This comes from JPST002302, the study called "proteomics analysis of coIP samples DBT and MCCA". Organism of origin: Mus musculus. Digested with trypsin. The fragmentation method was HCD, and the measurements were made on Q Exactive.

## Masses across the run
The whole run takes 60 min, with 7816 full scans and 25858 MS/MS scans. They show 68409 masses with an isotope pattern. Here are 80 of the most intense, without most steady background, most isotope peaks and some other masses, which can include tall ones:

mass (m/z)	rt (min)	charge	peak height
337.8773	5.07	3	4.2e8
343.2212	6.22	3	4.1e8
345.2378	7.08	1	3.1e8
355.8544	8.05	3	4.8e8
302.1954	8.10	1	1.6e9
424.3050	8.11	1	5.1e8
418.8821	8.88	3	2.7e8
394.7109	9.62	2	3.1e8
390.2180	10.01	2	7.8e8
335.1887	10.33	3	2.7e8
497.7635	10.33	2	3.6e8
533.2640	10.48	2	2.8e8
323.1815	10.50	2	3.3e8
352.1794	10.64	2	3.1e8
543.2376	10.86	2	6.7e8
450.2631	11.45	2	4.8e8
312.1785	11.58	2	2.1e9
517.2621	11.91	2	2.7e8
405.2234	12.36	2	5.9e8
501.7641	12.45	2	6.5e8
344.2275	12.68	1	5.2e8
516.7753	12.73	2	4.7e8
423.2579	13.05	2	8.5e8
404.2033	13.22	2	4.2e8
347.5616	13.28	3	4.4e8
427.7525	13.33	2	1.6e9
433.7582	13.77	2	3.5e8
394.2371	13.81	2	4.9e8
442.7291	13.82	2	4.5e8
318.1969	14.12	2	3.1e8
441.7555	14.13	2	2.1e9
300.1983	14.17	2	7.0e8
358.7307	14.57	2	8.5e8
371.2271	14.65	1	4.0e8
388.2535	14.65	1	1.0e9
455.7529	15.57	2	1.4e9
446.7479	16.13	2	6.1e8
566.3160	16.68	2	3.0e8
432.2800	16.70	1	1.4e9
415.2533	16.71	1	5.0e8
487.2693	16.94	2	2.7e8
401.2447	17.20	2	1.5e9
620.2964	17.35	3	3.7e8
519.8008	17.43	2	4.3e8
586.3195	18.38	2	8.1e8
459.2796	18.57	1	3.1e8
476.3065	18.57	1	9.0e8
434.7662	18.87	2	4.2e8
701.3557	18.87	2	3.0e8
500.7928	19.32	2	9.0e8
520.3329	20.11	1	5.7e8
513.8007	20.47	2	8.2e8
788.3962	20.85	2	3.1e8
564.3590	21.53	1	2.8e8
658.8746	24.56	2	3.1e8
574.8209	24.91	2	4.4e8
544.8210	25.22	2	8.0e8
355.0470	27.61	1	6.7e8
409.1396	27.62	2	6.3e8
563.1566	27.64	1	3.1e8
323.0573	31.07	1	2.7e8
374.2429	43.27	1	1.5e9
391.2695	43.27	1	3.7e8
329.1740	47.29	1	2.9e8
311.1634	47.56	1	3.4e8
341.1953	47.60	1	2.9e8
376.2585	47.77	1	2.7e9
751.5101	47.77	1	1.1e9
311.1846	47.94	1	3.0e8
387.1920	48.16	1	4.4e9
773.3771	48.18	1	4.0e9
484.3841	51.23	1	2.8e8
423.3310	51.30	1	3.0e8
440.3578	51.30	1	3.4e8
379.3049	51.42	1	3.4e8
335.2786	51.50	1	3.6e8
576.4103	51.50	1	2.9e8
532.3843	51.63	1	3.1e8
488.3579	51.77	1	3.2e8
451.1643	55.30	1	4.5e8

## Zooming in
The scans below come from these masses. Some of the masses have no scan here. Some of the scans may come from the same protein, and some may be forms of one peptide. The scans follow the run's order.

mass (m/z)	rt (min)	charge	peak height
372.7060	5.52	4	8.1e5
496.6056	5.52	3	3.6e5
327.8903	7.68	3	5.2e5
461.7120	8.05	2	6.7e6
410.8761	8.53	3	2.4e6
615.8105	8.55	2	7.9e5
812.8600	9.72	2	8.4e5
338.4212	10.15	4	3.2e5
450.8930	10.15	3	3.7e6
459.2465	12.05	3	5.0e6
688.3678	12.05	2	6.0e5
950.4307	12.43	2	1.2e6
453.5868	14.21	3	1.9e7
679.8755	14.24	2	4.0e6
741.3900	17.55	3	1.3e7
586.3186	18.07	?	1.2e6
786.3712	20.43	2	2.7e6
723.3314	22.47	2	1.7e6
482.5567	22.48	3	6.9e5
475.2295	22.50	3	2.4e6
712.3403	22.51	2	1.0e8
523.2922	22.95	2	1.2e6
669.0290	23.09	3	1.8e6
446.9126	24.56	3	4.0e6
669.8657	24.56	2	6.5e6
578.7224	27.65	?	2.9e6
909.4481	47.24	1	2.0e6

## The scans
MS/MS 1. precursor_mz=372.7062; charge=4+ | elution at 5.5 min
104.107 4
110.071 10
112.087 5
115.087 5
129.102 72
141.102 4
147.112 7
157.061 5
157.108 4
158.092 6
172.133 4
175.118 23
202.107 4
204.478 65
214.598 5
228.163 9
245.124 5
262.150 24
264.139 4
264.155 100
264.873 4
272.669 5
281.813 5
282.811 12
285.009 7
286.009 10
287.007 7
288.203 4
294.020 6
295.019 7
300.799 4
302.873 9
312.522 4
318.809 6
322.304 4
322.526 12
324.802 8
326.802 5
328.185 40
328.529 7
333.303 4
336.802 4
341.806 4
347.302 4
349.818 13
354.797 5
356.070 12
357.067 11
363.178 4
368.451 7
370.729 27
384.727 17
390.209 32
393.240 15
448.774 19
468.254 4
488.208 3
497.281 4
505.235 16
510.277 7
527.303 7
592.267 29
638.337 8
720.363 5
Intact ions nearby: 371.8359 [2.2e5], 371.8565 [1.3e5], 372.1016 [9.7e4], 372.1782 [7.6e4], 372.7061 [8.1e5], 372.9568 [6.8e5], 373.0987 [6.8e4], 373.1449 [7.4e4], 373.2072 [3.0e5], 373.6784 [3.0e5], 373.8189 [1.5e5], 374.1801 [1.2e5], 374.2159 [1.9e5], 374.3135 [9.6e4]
Potential peptides:
#1 RRVDQLKSDQSR - confident
Interpreted peaks:
m/z 112.087: imm R-NH3
m/z 157.108: b(2) 2+
m/z 158.092: y(1)-NH3
m/z 175.118: y(1)
m/z 245.124: y(2)-NH3
m/z 262.150: y(2)
m/z 264.155: b(4) 2+
m/z 328.185: b(5) 2+
m/z 328.529: b(8) 3+
m/z 368.451: prec-NH3 4+
m/z 384.727: b(6) 2+
m/z 390.209: y(3)
m/z 448.774: b(7) 2+
m/z 488.208: y(4)-NH3
m/z 505.235: y(4)
m/z 510.277: b(4)-NH3
m/z 527.303: b(4)
m/z 592.267: y(5)
m/z 638.337: b(5)-NH3
m/z 720.363: y(6)

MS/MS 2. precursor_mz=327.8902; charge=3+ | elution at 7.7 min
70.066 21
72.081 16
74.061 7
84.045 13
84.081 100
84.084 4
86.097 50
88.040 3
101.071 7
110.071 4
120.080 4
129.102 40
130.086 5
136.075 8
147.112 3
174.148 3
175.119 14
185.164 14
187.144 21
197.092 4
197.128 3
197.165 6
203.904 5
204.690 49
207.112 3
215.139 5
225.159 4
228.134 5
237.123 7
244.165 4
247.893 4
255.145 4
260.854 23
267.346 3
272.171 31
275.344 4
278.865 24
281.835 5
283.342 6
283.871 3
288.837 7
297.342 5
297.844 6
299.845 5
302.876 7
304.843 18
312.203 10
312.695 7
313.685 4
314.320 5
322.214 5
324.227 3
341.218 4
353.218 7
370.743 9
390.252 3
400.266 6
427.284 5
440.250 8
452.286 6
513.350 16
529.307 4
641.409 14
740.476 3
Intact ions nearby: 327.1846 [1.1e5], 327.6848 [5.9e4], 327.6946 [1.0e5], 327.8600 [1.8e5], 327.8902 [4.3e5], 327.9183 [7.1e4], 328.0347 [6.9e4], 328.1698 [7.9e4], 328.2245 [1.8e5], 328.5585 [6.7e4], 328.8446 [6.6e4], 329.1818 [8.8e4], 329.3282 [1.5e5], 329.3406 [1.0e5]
Potential peptides:
#1 KIVQLKPR - confident
Interpreted peaks:
m/z 70.066: imm P
m/z 72.081: imm V
m/z 84.045: imm Q-NH3
m/z 84.081: imm K-NH3
m/z 86.097: imm L/I
m/z 101.071: imm Q
m/z 175.119: y(1)
m/z 225.159: b(2)-NH3
m/z 255.145: y(2)-NH3
m/z 272.171: y(2)
m/z 312.695: y(5)-NH3 2+
m/z 322.214: prec-NH3 3+
m/z 324.227: b(3)-NH3
m/z 341.218: int. IVQ
m/z 370.743: y(6) 2+
m/z 400.266: y(3)
m/z 427.284: y(7) 2+
m/z 452.286: b(4)-NH3
m/z 513.350: y(4)
m/z 641.409: y(5)
m/z 740.476: y(6)

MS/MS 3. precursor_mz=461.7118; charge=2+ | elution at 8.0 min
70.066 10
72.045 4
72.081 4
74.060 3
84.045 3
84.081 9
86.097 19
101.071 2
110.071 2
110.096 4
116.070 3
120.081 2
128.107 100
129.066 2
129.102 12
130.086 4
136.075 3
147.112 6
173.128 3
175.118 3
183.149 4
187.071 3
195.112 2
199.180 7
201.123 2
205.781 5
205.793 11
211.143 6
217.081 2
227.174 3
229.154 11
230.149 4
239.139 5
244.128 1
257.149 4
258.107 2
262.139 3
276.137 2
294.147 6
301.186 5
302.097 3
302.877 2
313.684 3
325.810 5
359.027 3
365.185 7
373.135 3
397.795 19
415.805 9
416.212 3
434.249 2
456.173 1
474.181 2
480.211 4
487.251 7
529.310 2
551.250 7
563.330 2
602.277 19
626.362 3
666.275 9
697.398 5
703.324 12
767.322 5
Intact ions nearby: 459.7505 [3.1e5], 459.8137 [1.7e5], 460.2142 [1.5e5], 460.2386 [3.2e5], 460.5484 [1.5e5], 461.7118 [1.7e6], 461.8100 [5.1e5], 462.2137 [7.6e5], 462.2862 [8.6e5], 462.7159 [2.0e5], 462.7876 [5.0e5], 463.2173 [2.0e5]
Potential peptides:
#1 [+42.0106]-LTDADAM[+15.9949]K - probable
Interpreted peaks:
m/z 74.060: imm T
m/z 84.081: imm K-NH3
m/z 86.097: imm L/I
m/z 128.107: a(1)
m/z 129.102: y(1)-H2O
m/z 130.086: y(1)-NH3
m/z 147.112: y(1)
m/z 187.071: int. DA
m/z 217.081: int. TD
m/z 229.154: a(2)
m/z 230.149: y(2)-CH4SO
m/z 239.139: b(2)-H2O
m/z 257.149: b(2)
m/z 258.107: int. ADA
m/z 276.137: y(2)-H2O
m/z 294.147: y(2)
m/z 301.186: y(3)-CH4SO
m/z 302.097: int. DAD
m/z 365.185: y(3)
m/z 373.135: int. DADA
m/z 416.212: y(4)-CH4SO
m/z 480.211: y(4)
m/z 487.251: y(5)-CH4SO
m/z 551.250: y(5)
m/z 602.277: y(6)-CH4SO
m/z 666.275: y(6)
m/z 703.324: y(7)-CH4SO
m/z 767.322: y(7)

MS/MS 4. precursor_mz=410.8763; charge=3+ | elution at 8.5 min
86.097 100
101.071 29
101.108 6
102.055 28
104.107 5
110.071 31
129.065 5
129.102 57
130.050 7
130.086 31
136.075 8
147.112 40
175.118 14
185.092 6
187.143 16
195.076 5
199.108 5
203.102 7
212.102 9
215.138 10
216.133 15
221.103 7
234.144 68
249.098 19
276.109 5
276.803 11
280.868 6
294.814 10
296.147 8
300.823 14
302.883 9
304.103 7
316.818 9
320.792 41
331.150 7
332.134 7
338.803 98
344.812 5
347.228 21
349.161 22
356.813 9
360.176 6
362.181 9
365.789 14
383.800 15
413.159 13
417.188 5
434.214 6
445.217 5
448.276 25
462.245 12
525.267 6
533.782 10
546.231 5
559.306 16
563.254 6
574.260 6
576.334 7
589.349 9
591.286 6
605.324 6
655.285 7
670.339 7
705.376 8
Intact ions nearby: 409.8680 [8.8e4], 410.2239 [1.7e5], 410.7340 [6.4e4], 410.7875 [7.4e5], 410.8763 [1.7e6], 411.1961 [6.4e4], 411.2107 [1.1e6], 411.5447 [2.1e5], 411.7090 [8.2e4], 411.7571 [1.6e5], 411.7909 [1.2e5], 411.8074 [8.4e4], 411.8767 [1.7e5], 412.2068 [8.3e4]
Potential peptides:
#1 M[+15.9949]QHLEQTLSK - confident
Interpreted peaks:
m/z 86.097: imm L/I
m/z 101.071: imm Q
m/z 101.108: imm K
m/z 102.055: imm E
m/z 110.071: imm H
m/z 129.102: y(1)-H2O
m/z 130.086: y(1)-NH3
m/z 147.112: y(1)
m/z 212.102: b(2)-CH4SO
m/z 216.133: y(2)-H2O
m/z 234.144: y(2)
m/z 347.228: y(3)
m/z 349.161: b(3)-CH4SO
m/z 413.159: b(3)
m/z 448.276: y(4)
m/z 462.245: b(4)-CH4SO
m/z 533.782: y(9)-NH3 2+
m/z 559.306: y(5)-NH3
m/z 576.334: y(5)
m/z 591.286: b(5)-CH4SO
m/z 655.285: b(5)
m/z 705.376: y(6)

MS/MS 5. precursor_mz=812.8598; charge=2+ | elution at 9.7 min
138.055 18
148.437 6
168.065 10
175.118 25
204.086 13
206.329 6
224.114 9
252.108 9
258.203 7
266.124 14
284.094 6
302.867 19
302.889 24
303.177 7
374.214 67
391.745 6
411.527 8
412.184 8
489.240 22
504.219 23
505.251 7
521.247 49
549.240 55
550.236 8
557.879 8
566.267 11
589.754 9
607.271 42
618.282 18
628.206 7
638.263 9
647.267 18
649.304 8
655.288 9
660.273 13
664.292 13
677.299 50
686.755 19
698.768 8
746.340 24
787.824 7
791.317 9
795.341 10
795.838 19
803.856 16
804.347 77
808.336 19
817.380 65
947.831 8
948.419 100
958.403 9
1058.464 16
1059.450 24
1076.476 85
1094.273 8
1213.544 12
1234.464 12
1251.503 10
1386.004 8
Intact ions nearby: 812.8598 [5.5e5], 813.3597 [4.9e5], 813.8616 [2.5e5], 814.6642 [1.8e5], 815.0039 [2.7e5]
Potential peptides:
#1 [-17.0265]-QSVNHQMAQEDAQR - confident
Interpreted peaks:
m/z 175.118: y(1)
m/z 224.114: int. NH-CO
m/z 252.108: int. NH
m/z 266.124: int. HQ
m/z 303.177: y(2)
m/z 374.214: y(3)
m/z 412.184: b(4)
m/z 489.240: y(4)
m/z 504.219: b(9) 2+
m/z 521.247: a(5)
m/z 549.240: b(5)
m/z 607.271: y(10) 2+
m/z 618.282: y(5)
m/z 649.304: a(6)
m/z 655.288: y(11)-H2O 2+
m/z 660.273: b(6)-NH3
m/z 664.292: y(11) 2+
m/z 677.299: b(6)
m/z 746.340: y(6)
m/z 791.317: b(7)-NH3
m/z 803.856: prec-H2O 2+
m/z 804.347: prec-NH3 2+
m/z 808.336: b(7)
m/z 817.380: y(7)
m/z 948.419: y(8)
m/z 1058.464: y(9)-H2O
m/z 1059.450: y(9)-NH3
m/z 1076.476: y(9)
m/z 1213.544: y(10)
m/z 1251.503: b(11)

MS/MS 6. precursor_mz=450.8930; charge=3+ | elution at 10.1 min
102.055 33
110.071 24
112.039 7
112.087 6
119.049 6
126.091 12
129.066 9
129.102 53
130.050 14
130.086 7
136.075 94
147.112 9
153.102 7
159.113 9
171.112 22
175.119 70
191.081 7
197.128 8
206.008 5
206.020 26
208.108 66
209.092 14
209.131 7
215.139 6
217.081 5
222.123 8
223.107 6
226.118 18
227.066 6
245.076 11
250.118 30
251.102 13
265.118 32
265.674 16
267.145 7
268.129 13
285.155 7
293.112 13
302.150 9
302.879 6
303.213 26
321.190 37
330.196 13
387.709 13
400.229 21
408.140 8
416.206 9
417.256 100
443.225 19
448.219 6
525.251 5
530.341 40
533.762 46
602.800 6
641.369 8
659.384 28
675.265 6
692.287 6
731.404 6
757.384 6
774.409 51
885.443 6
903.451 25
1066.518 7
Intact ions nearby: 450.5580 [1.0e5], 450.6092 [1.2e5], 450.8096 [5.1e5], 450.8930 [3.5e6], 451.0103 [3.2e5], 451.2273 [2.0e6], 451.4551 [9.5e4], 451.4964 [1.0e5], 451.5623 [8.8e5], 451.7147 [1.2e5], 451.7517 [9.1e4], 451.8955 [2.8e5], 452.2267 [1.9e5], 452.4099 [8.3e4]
Potential peptides:
#1 [+42.0106]-NKYEDEINKR - probable
Interpreted peaks:
m/z 102.055: imm E
m/z 112.087: imm R-NH3
m/z 129.066: a(1)
m/z 136.075: imm Y
m/z 175.119: y(1)
m/z 209.131: y(3) 2+
m/z 217.081: int. ED-CO
m/z 227.066: int. ED-H2O
m/z 245.076: int. ED
m/z 265.118: int. YE-CO
m/z 265.674: y(4) 2+
m/z 267.145: b(2)-H2O
m/z 268.129: b(2)-NH3
m/z 285.155: b(2)
m/z 293.112: int. YE
m/z 303.213: y(2)
m/z 321.190: y(5)-H2O 2+
m/z 330.196: y(5) 2+
m/z 387.709: y(6) 2+
m/z 400.229: y(3)-NH3
m/z 408.140: int. YED
m/z 417.256: y(3)
m/z 443.225: y(7)-H2O 2+
m/z 448.219: b(3)
m/z 525.251: y(8)-NH3 2+
m/z 530.341: y(4)
m/z 533.762: y(8) 2+
m/z 641.369: y(5)-H2O
m/z 659.384: y(5)
m/z 675.265: b(5)-NH3
m/z 692.287: b(5)
m/z 757.384: y(6)-NH3
m/z 774.409: y(6)
m/z 885.443: y(7)-H2O
m/z 903.451: y(7)
m/z 1066.518: y(8)

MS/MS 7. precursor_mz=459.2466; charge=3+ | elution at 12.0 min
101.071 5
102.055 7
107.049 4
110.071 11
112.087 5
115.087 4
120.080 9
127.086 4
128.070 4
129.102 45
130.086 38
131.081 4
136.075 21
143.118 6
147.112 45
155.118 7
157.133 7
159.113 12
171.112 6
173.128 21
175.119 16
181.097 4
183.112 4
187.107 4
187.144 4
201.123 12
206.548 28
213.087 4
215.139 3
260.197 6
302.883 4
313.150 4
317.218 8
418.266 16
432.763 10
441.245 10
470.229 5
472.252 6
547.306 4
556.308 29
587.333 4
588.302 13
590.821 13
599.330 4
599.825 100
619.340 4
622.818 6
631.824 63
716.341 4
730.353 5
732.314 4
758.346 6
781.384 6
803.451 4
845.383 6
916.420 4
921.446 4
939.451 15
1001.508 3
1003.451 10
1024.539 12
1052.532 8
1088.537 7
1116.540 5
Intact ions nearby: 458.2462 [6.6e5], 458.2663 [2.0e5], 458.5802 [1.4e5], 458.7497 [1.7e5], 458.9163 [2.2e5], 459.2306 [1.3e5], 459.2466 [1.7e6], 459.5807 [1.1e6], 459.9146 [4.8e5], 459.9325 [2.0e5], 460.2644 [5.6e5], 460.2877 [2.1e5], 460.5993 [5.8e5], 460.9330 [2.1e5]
Potential peptides:
#1 ISVREPM[+15.9949]Q[+0.9840]TGIK - confident
Interpreted peaks:
m/z 102.055: imm E
m/z 112.087: imm R-NH3
m/z 129.102: y(1)-H2O
m/z 130.086: y(1)-NH3
m/z 147.112: y(1)
m/z 159.113: y(3) 2+
m/z 173.128: a(2)
m/z 183.112: b(2)-H2O
m/z 201.123: b(2)
m/z 260.197: y(2)
m/z 317.218: y(3)
m/z 418.266: y(4)
m/z 472.252: int. SVRE
m/z 547.306: y(5)
m/z 556.308: y(10)-CH4SO 2+
m/z 588.302: y(10) 2+
m/z 599.825: y(11)-CH4SO 2+
m/z 622.818: y(11)-H2O 2+
m/z 631.824: y(11) 2+
m/z 1052.532: b(10)-CH4SO
m/z 1088.537: a(10)
m/z 1116.540: b(10)

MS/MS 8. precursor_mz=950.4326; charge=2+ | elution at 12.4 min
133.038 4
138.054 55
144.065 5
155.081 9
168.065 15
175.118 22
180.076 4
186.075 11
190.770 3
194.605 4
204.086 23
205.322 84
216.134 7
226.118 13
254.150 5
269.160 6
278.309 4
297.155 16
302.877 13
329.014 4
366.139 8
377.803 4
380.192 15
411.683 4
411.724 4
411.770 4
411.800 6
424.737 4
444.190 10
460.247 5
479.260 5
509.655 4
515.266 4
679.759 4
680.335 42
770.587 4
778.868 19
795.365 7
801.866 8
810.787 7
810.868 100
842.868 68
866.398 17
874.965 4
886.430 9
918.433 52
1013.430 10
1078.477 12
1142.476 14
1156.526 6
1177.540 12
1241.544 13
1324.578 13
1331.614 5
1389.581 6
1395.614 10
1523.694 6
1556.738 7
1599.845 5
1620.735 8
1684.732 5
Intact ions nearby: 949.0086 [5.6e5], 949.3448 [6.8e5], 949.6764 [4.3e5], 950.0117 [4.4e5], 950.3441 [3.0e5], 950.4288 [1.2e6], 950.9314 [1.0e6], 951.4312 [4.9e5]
Potential peptides:
#1 SKPGAAM[+15.9949]VEM[+15.9949]ADGYAVDR - confident
Interpreted peaks:
m/z 175.118: y(1)
m/z 216.134: b(2)
m/z 226.118: int. PGA
m/z 297.155: int. PGAA
m/z 444.190: int. PGAAM[+15.9949]
m/z 460.247: y(4)
m/z 680.335: y(6)
m/z 795.365: y(7)
m/z 810.868: y(16)-CH4SO 2+
m/z 842.868: y(16) 2+
m/z 866.398: y(8)
m/z 918.433: prec-CH4SO 2+
m/z 1013.430: y(9)
m/z 1078.477: y(10)-CH4SO
m/z 1142.476: y(10)
m/z 1156.526: b(12)-CH4SO
m/z 1177.540: y(11)-CH4SO
m/z 1241.544: y(11)
m/z 1324.578: y(12)-CH4SO
m/z 1395.614: y(13)-CH4SO
m/z 1620.735: y(16)-CH4SO
m/z 1684.732: y(16)

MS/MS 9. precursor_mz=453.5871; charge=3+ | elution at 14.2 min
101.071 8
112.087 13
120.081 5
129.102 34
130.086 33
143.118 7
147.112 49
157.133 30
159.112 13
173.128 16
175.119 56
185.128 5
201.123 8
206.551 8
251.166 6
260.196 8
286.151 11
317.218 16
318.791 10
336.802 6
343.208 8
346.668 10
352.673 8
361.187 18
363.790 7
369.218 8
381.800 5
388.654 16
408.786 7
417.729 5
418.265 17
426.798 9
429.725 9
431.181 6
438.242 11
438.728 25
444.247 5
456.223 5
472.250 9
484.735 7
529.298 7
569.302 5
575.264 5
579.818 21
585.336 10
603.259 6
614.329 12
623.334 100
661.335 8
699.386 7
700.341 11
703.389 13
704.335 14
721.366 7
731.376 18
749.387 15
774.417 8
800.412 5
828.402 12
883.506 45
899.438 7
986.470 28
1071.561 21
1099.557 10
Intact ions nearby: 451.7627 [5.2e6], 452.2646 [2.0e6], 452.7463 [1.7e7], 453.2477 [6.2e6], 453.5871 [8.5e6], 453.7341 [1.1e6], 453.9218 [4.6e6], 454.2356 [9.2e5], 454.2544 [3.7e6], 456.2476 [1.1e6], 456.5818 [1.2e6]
Compared with scan 7, the neutral mass is about 16.98 Da lighter. The peaks in common include that scan's b(2), y(1), y(2), y(3), y(3) 2+ and y(4). Shifted by that mass, divided by the ion's charge: scan 7's b(10) to 1099.557, y(10) 2+ to 579.818, y(11) 2+ to 623.334.
Potential peptides:
#1 ISVREPMQTGIK - confident
Interpreted peaks:
m/z 101.071: imm Q
m/z 112.087: imm R-NH3
m/z 129.102: y(1)-H2O
m/z 130.086: y(1)-NH3
m/z 147.112: y(1)
m/z 159.112: y(3) 2+
m/z 173.128: a(2)
m/z 201.123: b(2)
m/z 260.196: y(2)
m/z 317.218: y(3)
m/z 343.208: int. SVR
m/z 418.265: y(4)
m/z 472.250: int. SVRE
m/z 529.298: y(5)-NH3
m/z 579.818: y(10) 2+
m/z 585.336: b(5)
m/z 614.329: y(11)-H2O 2+
m/z 623.334: y(11) 2+
m/z 774.417: y(7)
m/z 1071.561: a(10)
m/z 1099.557: b(10)

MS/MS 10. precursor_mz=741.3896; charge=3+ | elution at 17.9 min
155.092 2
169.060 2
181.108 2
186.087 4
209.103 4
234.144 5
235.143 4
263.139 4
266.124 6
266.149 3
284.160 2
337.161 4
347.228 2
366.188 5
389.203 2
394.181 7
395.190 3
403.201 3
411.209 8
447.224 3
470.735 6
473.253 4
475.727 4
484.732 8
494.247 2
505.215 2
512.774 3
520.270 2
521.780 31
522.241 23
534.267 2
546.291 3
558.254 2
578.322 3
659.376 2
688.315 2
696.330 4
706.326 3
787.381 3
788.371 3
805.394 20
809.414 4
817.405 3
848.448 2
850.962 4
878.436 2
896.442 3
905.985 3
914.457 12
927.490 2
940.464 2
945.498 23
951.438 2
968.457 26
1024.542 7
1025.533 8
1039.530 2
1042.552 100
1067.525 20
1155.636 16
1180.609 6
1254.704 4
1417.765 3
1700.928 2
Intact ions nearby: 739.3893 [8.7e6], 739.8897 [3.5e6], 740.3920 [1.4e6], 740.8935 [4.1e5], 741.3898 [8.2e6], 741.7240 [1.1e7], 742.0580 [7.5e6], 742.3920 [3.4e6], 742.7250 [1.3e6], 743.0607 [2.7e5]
Potential peptides: not identified

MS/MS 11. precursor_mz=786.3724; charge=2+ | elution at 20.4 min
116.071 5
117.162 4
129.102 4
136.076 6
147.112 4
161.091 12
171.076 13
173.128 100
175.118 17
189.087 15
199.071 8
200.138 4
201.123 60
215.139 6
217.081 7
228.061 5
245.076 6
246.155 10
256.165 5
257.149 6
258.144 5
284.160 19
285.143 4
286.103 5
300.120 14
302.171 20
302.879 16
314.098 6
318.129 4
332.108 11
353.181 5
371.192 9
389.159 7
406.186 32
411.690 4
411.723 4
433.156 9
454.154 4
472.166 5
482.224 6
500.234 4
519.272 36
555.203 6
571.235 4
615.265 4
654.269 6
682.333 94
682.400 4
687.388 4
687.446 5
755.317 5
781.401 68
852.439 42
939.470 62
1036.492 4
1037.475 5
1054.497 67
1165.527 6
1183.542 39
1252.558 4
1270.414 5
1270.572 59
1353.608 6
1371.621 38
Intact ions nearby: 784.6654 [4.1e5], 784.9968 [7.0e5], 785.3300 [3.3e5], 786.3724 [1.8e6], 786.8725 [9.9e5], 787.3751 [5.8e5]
Potential peptides:
#1 SLTSEDSAVYLC[+57.0215]AR - likely
Interpreted peaks:
m/z 136.076: imm Y
m/z 161.091: int. TS-CO
m/z 171.076: int. TS-H2O
m/z 173.128: a(2)
m/z 175.118: y(1)
m/z 189.087: int. TS
m/z 199.071: int. SE-H2O
m/z 201.123: b(2)
m/z 215.139: int. LT
m/z 217.081: int. SE
m/z 245.076: int. ED
m/z 246.155: y(2)
m/z 258.144: int. SAV
m/z 284.160: b(3)-H2O
m/z 300.120: int. TSE-H2O
m/z 302.171: b(3)
m/z 314.098: int. SED-H2O
m/z 318.129: int. TSE
m/z 332.108: int. SED
m/z 371.192: b(4)-H2O
m/z 389.159: y(3)-NH3
m/z 406.186: y(3)
m/z 433.156: int. TSED
m/z 500.234: b(5)-H2O
m/z 519.272: y(4)
m/z 615.265: b(6)-H2O
m/z 682.333: y(5)
m/z 781.401: y(6)
m/z 852.439: y(7)
m/z 939.470: y(8)
m/z 1036.492: y(9)-H2O
m/z 1037.475: y(9)-NH3
m/z 1054.497: y(9)
m/z 1165.527: y(10)-H2O
m/z 1183.542: y(10)
m/z 1252.558: y(11)-H2O
m/z 1270.572: y(11)
m/z 1353.608: y(12)-H2O
m/z 1371.621: y(12)

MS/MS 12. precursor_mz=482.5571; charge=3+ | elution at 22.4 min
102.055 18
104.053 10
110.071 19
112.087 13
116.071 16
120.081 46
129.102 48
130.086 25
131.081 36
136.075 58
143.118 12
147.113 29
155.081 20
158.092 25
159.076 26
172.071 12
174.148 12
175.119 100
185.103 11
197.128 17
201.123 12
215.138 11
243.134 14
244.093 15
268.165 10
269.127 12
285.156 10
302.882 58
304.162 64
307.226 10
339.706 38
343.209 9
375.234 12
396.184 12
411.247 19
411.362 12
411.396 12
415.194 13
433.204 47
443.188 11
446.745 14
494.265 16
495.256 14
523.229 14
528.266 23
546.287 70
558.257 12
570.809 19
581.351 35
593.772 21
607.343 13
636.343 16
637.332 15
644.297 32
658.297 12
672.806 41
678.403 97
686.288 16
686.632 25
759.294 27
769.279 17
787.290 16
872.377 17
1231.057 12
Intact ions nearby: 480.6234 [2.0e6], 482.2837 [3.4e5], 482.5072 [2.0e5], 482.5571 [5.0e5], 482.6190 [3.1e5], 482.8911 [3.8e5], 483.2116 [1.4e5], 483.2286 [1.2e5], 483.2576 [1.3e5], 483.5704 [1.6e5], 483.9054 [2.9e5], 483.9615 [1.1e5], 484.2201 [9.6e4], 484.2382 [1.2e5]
Potential peptides:
#1 TGTAEMSSILEER plus a sodium ion in place of a proton (+21.982 Da), site not determined - probable
Interpreted peaks:
m/z 102.055: imm E
m/z 104.053: imm M
m/z 112.087: imm R-NH3
m/z 131.081: a(2)
m/z 158.092: y(1)-NH3
m/z 159.076: b(2)
m/z 175.119: y(1)
m/z 304.162: y(2)
m/z 396.184: y(10) 3+
m/z 415.194: y(3)-H2O
m/z 433.204: y(3)
m/z 546.287: y(4)
m/z 558.257: y(9) 2+
m/z 593.772: y(10) 2+
m/z 644.297: y(11) 2+
m/z 672.806: y(12) 2+
m/z 759.294: a(8)
m/z 769.279: b(8)-H2O
m/z 787.290: b(8)

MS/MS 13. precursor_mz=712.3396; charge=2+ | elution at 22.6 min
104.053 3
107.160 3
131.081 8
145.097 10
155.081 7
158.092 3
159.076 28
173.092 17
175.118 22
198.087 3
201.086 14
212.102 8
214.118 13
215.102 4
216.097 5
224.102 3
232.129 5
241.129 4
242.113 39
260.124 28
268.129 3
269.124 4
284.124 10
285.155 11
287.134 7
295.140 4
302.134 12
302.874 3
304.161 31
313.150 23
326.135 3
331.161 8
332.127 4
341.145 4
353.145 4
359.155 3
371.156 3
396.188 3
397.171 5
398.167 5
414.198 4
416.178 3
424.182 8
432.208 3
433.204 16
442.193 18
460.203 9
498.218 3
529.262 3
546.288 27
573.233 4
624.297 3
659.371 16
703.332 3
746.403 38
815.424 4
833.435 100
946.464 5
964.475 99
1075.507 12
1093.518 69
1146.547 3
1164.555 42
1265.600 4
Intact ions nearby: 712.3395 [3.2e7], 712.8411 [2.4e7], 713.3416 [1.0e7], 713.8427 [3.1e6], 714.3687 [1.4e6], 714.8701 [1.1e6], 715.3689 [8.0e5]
Relative to scan 12, this peptide measures about 21.98 Da lighter. The peaks in common include that scan's b(2), y(1), y(2), y(3) and y(4).
Potential peptides:
#1 TGTAEMSSILEER - confident
Interpreted peaks:
m/z 104.053: imm M
m/z 131.081: a(2)
m/z 145.097: int. TA-CO
m/z 155.081: int. TA-H2O
m/z 158.092: y(1)-NH3
m/z 159.076: b(2)
m/z 173.092: int. TA
m/z 175.118: y(1)
m/z 201.086: int. AE
m/z 232.129: a(3)
m/z 242.113: b(3)-H2O
m/z 260.124: b(3)
m/z 284.124: int. TAE-H2O
m/z 287.134: y(2)-NH3
m/z 302.134: int. TAE
m/z 304.161: y(2)
m/z 313.150: b(4)-H2O
m/z 331.161: b(4)
m/z 332.127: int. AEM
m/z 359.155: int. GTAE
m/z 416.178: y(3)-NH3
m/z 432.208: a(5)
m/z 433.204: y(3)
m/z 442.193: b(5)-H2O
m/z 460.203: b(5)
m/z 529.262: y(4)-NH3
m/z 546.288: y(4)
m/z 573.233: b(6)-H2O
m/z 624.297: y(11)-H2O 2+
m/z 659.371: y(5)
m/z 703.332: prec-H2O 2+
m/z 746.403: y(6)
m/z 815.424: y(7)-H2O
m/z 833.435: y(7)
m/z 946.464: y(8)-H2O
m/z 964.475: y(8)
m/z 1075.507: y(9)-H2O
m/z 1093.518: y(9)
m/z 1146.547: y(10)-H2O
m/z 1164.555: y(10)
m/z 1265.600: y(11)

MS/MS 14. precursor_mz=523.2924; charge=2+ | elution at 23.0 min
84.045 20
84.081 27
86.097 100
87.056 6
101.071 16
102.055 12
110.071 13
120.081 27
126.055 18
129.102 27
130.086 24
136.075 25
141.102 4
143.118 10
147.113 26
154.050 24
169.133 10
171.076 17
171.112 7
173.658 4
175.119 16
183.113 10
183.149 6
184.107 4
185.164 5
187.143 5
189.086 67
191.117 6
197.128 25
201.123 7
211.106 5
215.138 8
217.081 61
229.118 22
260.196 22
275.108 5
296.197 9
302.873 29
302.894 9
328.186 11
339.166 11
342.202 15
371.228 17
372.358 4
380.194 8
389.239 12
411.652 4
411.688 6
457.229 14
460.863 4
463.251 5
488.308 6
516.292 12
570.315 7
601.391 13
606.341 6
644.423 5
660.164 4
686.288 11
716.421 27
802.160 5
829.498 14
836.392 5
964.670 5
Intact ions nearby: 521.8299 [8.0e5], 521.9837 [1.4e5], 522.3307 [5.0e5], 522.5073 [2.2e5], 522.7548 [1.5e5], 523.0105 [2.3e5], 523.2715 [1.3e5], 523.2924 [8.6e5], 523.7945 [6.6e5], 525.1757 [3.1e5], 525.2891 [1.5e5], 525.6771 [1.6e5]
Potential peptides:
#1 SEIDLVQ[+0.9840]IK - confident
Interpreted peaks:
m/z 84.045: imm E-H2O
m/z 84.081: imm K-NH3
m/z 86.097: imm L/I
m/z 102.055: imm E
m/z 129.102: y(1)-H2O
m/z 130.086: y(1)-NH3
m/z 147.113: y(1)
m/z 189.086: a(2)
m/z 217.081: b(2)
m/z 260.196: y(2)
m/z 328.186: int. DLV
m/z 342.202: int. IDL
m/z 371.228: y(3)-H2O
m/z 389.239: y(3)
m/z 457.229: int. DLVQ[+0.9840]
m/z 488.308: y(4)
m/z 601.391: y(5)
m/z 716.421: y(6)
m/z 829.498: y(7)

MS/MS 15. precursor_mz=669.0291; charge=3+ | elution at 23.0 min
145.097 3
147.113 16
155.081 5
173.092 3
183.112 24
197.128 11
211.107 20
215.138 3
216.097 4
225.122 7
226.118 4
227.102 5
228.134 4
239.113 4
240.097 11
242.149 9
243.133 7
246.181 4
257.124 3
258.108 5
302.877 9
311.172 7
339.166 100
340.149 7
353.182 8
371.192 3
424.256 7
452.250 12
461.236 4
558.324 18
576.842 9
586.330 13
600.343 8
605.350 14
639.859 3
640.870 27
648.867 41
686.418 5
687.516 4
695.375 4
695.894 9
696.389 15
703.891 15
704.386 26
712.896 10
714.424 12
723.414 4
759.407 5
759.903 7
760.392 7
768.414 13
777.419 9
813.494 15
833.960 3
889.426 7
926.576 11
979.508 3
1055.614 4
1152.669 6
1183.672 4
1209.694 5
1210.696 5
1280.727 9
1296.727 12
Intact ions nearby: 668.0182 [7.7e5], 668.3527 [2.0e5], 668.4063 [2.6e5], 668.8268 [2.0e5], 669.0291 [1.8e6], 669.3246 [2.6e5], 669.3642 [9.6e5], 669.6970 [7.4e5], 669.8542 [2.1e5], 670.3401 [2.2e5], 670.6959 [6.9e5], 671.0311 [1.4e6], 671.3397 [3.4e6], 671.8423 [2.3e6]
Potential peptides:
#1 QAYLQQSGAELVRPGASVK picked at isotope +3 - likely
#2 Q[+0.9840]AYLQQSGAELVRPGASVK picked at isotope +2 - unlikely
Interpreted peaks (top candidate):
m/z 147.113: y(1)
m/z 246.181: y(2)
m/z 558.324: y(6)
m/z 714.424: y(7)
m/z 813.494: y(8)
m/z 926.576: y(9)
m/z 1055.614: y(10)
m/z 1183.672: y(12)

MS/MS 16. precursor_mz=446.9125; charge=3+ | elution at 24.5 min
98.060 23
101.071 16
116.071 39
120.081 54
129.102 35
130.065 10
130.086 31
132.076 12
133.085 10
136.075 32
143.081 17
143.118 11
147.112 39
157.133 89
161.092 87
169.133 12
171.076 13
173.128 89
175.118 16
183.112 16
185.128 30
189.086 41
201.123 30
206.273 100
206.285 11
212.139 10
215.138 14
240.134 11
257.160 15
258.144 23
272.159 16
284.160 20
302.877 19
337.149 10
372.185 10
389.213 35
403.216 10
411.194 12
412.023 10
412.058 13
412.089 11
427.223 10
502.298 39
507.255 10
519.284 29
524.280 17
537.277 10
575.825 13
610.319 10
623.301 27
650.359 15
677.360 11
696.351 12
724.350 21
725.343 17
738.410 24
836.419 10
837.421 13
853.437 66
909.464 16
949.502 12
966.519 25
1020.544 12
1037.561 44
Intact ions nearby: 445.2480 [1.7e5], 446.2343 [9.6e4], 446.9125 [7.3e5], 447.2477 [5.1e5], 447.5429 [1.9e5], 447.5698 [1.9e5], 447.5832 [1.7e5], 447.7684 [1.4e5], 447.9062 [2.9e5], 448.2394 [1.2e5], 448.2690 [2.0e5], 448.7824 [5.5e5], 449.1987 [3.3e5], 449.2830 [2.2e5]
Potential peptides:
#1 TSIAIDTIINQK with a sodium ion in place of a proton (+21.982 Da); the site is not settled - probable
Interpreted peaks:
m/z 101.071: imm Q
m/z 129.102: y(1)-H2O
m/z 130.086: y(1)-NH3
m/z 147.112: y(1)
m/z 161.092: a(2)
m/z 171.076: b(2)-H2O
m/z 189.086: b(2)
m/z 257.160: y(2)-H2O
m/z 258.144: y(2)-NH3
m/z 272.159: int. SIA
m/z 284.160: b(3)-H2O
m/z 372.185: y(3)-NH3
m/z 389.213: y(3)
m/z 427.223: y(7) 2+
m/z 502.298: y(4)
m/z 519.284: y(9) 2+
m/z 575.825: y(10) 2+
m/z 623.301: b(6)
m/z 696.351: a(7)
m/z 724.350: b(7)
m/z 836.419: y(7)-NH3
m/z 853.437: y(7)
m/z 949.502: y(8)-NH3
m/z 966.519: y(8)
m/z 1037.561: y(9)

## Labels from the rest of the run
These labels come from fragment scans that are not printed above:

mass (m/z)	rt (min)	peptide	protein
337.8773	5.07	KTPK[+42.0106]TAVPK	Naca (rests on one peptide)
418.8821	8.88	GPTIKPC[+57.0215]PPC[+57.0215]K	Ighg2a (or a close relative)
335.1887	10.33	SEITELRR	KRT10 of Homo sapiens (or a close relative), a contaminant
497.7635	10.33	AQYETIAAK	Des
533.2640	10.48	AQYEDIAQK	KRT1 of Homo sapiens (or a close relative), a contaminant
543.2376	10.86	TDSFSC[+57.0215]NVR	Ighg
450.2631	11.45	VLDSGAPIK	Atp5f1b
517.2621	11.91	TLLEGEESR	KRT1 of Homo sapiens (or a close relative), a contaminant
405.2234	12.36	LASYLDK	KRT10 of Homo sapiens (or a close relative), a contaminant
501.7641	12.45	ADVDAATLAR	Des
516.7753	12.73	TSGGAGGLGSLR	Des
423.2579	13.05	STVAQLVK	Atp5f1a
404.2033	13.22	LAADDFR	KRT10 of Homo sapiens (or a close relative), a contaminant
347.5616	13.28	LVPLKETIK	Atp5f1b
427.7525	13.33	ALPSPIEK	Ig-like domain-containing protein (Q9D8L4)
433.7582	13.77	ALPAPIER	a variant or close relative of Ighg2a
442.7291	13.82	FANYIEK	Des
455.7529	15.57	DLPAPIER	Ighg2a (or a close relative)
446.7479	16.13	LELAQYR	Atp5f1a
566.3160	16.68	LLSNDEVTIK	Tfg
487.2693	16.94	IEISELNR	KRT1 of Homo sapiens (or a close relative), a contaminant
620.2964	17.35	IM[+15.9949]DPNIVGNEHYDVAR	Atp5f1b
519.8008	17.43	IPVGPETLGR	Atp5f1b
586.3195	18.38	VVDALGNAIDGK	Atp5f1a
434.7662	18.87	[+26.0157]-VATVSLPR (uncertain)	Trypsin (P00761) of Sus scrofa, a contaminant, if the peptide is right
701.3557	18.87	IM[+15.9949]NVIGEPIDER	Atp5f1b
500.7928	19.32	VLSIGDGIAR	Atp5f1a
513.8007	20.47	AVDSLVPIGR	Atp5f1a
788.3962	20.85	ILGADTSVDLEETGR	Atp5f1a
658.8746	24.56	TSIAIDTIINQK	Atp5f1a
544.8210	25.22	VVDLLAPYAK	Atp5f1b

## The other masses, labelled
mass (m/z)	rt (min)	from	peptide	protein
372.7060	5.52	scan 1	RRVDQLKSDQSR	KRT1 of Homo sapiens (or a close relative), a contaminant
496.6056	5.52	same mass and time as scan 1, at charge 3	RRVDQLKSDQSR	KRT1 of Homo sapiens (or a close relative), a contaminant
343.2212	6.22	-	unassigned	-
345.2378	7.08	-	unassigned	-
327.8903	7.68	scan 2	KIVQLKPR	Dsp
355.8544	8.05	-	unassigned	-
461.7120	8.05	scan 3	[+42.0106]-LTDADAM[+15.9949]K	Atp5f1a
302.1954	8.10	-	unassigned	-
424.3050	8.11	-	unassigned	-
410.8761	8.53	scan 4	M[+15.9949]QHLEQTLSK	Serpina1c (or a close relative)
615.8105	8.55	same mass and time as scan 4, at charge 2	M[+15.9949]QHLEQTLSK	Serpina1c (or a close relative)
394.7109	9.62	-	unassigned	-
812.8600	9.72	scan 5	[-17.0265]-QSVNHQMAQEDAQR	Anxa7
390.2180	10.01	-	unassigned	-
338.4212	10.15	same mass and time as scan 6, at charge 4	[+42.0106]-NKYEDEINKR	KRT1 of Homo sapiens (or a close relative), a contaminant
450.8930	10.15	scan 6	[+42.0106]-NKYEDEINKR	KRT1 of Homo sapiens (or a close relative), a contaminant
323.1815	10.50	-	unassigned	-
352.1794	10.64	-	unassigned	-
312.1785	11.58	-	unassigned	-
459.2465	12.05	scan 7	ISVREPM[+15.9949]Q[+0.9840]TGIK	Atp5f1a
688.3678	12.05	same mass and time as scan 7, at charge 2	ISVREPM[+15.9949]Q[+0.9840]TGIK	Atp5f1a
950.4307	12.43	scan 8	SKPGAAM[+15.9949]VEM[+15.9949]ADGYAVDR	Hnrnpl
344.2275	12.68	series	likely an ethoxylated polymer, one of a series with steps of C2H4O	-
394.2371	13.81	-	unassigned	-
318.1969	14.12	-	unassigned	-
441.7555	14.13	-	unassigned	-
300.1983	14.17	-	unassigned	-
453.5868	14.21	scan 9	ISVREPMQTGIK	Atp5f1a
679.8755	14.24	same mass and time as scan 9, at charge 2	ISVREPMQTGIK	Atp5f1a
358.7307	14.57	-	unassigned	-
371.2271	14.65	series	likely an ethoxylated polymer, one of a series with steps of C2H4O	-
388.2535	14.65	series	likely an ethoxylated polymer, one of a series with steps of C2H4O	-
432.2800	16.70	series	likely an ethoxylated polymer, one of a series with steps of C2H4O	-
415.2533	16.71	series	likely an ethoxylated polymer, one of a series with steps of C2H4O	-
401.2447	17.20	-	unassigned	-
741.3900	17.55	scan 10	unassigned	-
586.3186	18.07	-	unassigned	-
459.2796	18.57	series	likely an ethoxylated polymer, one of a series with steps of C2H4O	-
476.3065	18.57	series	likely an ethoxylated polymer, one of a series with steps of C2H4O	-
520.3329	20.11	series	likely an ethoxylated polymer, one of a series with steps of C2H4O	-
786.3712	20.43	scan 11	SLTSEDSAVYLC[+57.0215]AR (uncertain)	-
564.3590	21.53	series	likely an ethoxylated polymer, one of a series with steps of C2H4O	-
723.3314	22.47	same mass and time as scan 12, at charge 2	TGTAEMSSILEER, carrying a sodium ion in place of a proton (+21.982 Da) at an undetermined site	Atp5f1a
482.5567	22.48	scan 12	TGTAEMSSILEER with a sodium ion in place of a proton (+21.982 Da); the site is not settled	Atp5f1a
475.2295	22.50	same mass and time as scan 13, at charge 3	TGTAEMSSILEER	Atp5f1a
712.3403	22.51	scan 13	TGTAEMSSILEER	Atp5f1a
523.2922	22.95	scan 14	SEIDLVQ[+0.9840]IK	Anxa7
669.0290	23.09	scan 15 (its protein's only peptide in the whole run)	QAYLQQSGAELVRPGASVK picked at isotope +3 (uncertain)	Ighv1-12, if the peptide is right (rests on one peptide)
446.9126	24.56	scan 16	TSIAIDTIINQK with a sodium ion in place of a proton (+21.982 Da); the site is not settled	Atp5f1a
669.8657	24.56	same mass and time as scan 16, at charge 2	TSIAIDTIINQK, carrying a sodium ion in place of a proton (+21.982 Da) at an undetermined site	Atp5f1a
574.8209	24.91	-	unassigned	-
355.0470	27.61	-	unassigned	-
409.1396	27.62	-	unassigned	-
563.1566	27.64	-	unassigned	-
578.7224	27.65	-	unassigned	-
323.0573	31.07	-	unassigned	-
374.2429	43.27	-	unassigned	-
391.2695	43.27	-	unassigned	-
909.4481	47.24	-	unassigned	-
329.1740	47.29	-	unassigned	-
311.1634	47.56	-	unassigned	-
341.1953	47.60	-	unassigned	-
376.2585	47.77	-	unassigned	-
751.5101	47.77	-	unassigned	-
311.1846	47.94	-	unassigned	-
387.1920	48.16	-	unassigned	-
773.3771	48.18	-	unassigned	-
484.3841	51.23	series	likely an ethoxylated polymer, one of a series with steps of C2H4O	-
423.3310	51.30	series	likely an ethoxylated polymer, one of a series with steps of C2H4O	-
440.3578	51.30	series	likely an ethoxylated polymer, one of a series with steps of C2H4O	-
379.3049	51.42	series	likely an ethoxylated polymer, one of a series with steps of C2H4O	-
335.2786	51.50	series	likely an ethoxylated polymer, one of a series with steps of C2H4O	-
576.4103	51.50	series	likely an ethoxylated polymer, one of a series with steps of C2H4O	-
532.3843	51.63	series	likely an ethoxylated polymer, one of a series with steps of C2H4O	-
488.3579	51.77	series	likely an ethoxylated polymer, one of a series with steps of C2H4O	-
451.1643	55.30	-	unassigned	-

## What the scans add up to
- Scans 1 and 6: 2 peptides of Keratin, type II cytoskeletal 1 (KRT1, P04264, Homo sapiens), a common contaminant. These scans cover residues 240-251 and 268-277 of its 644 residues. 1 of the peptides could also come from a close relative.
- Scans 3, 7, 9, 12, 13 and 16: 4 peptides of ATP synthase F(1) complex subunit alpha, mitochondrial (Atp5f1a, Q03265). These scans cover residues 46-58, 183-194, 219-230 and 263-270 of its 553 residues.
- Scans 5 and 14: 2 peptides of Annexin A7 (Anxa7, Q07076). These scans cover residues 310-323 and 422-430 of its 463 residues.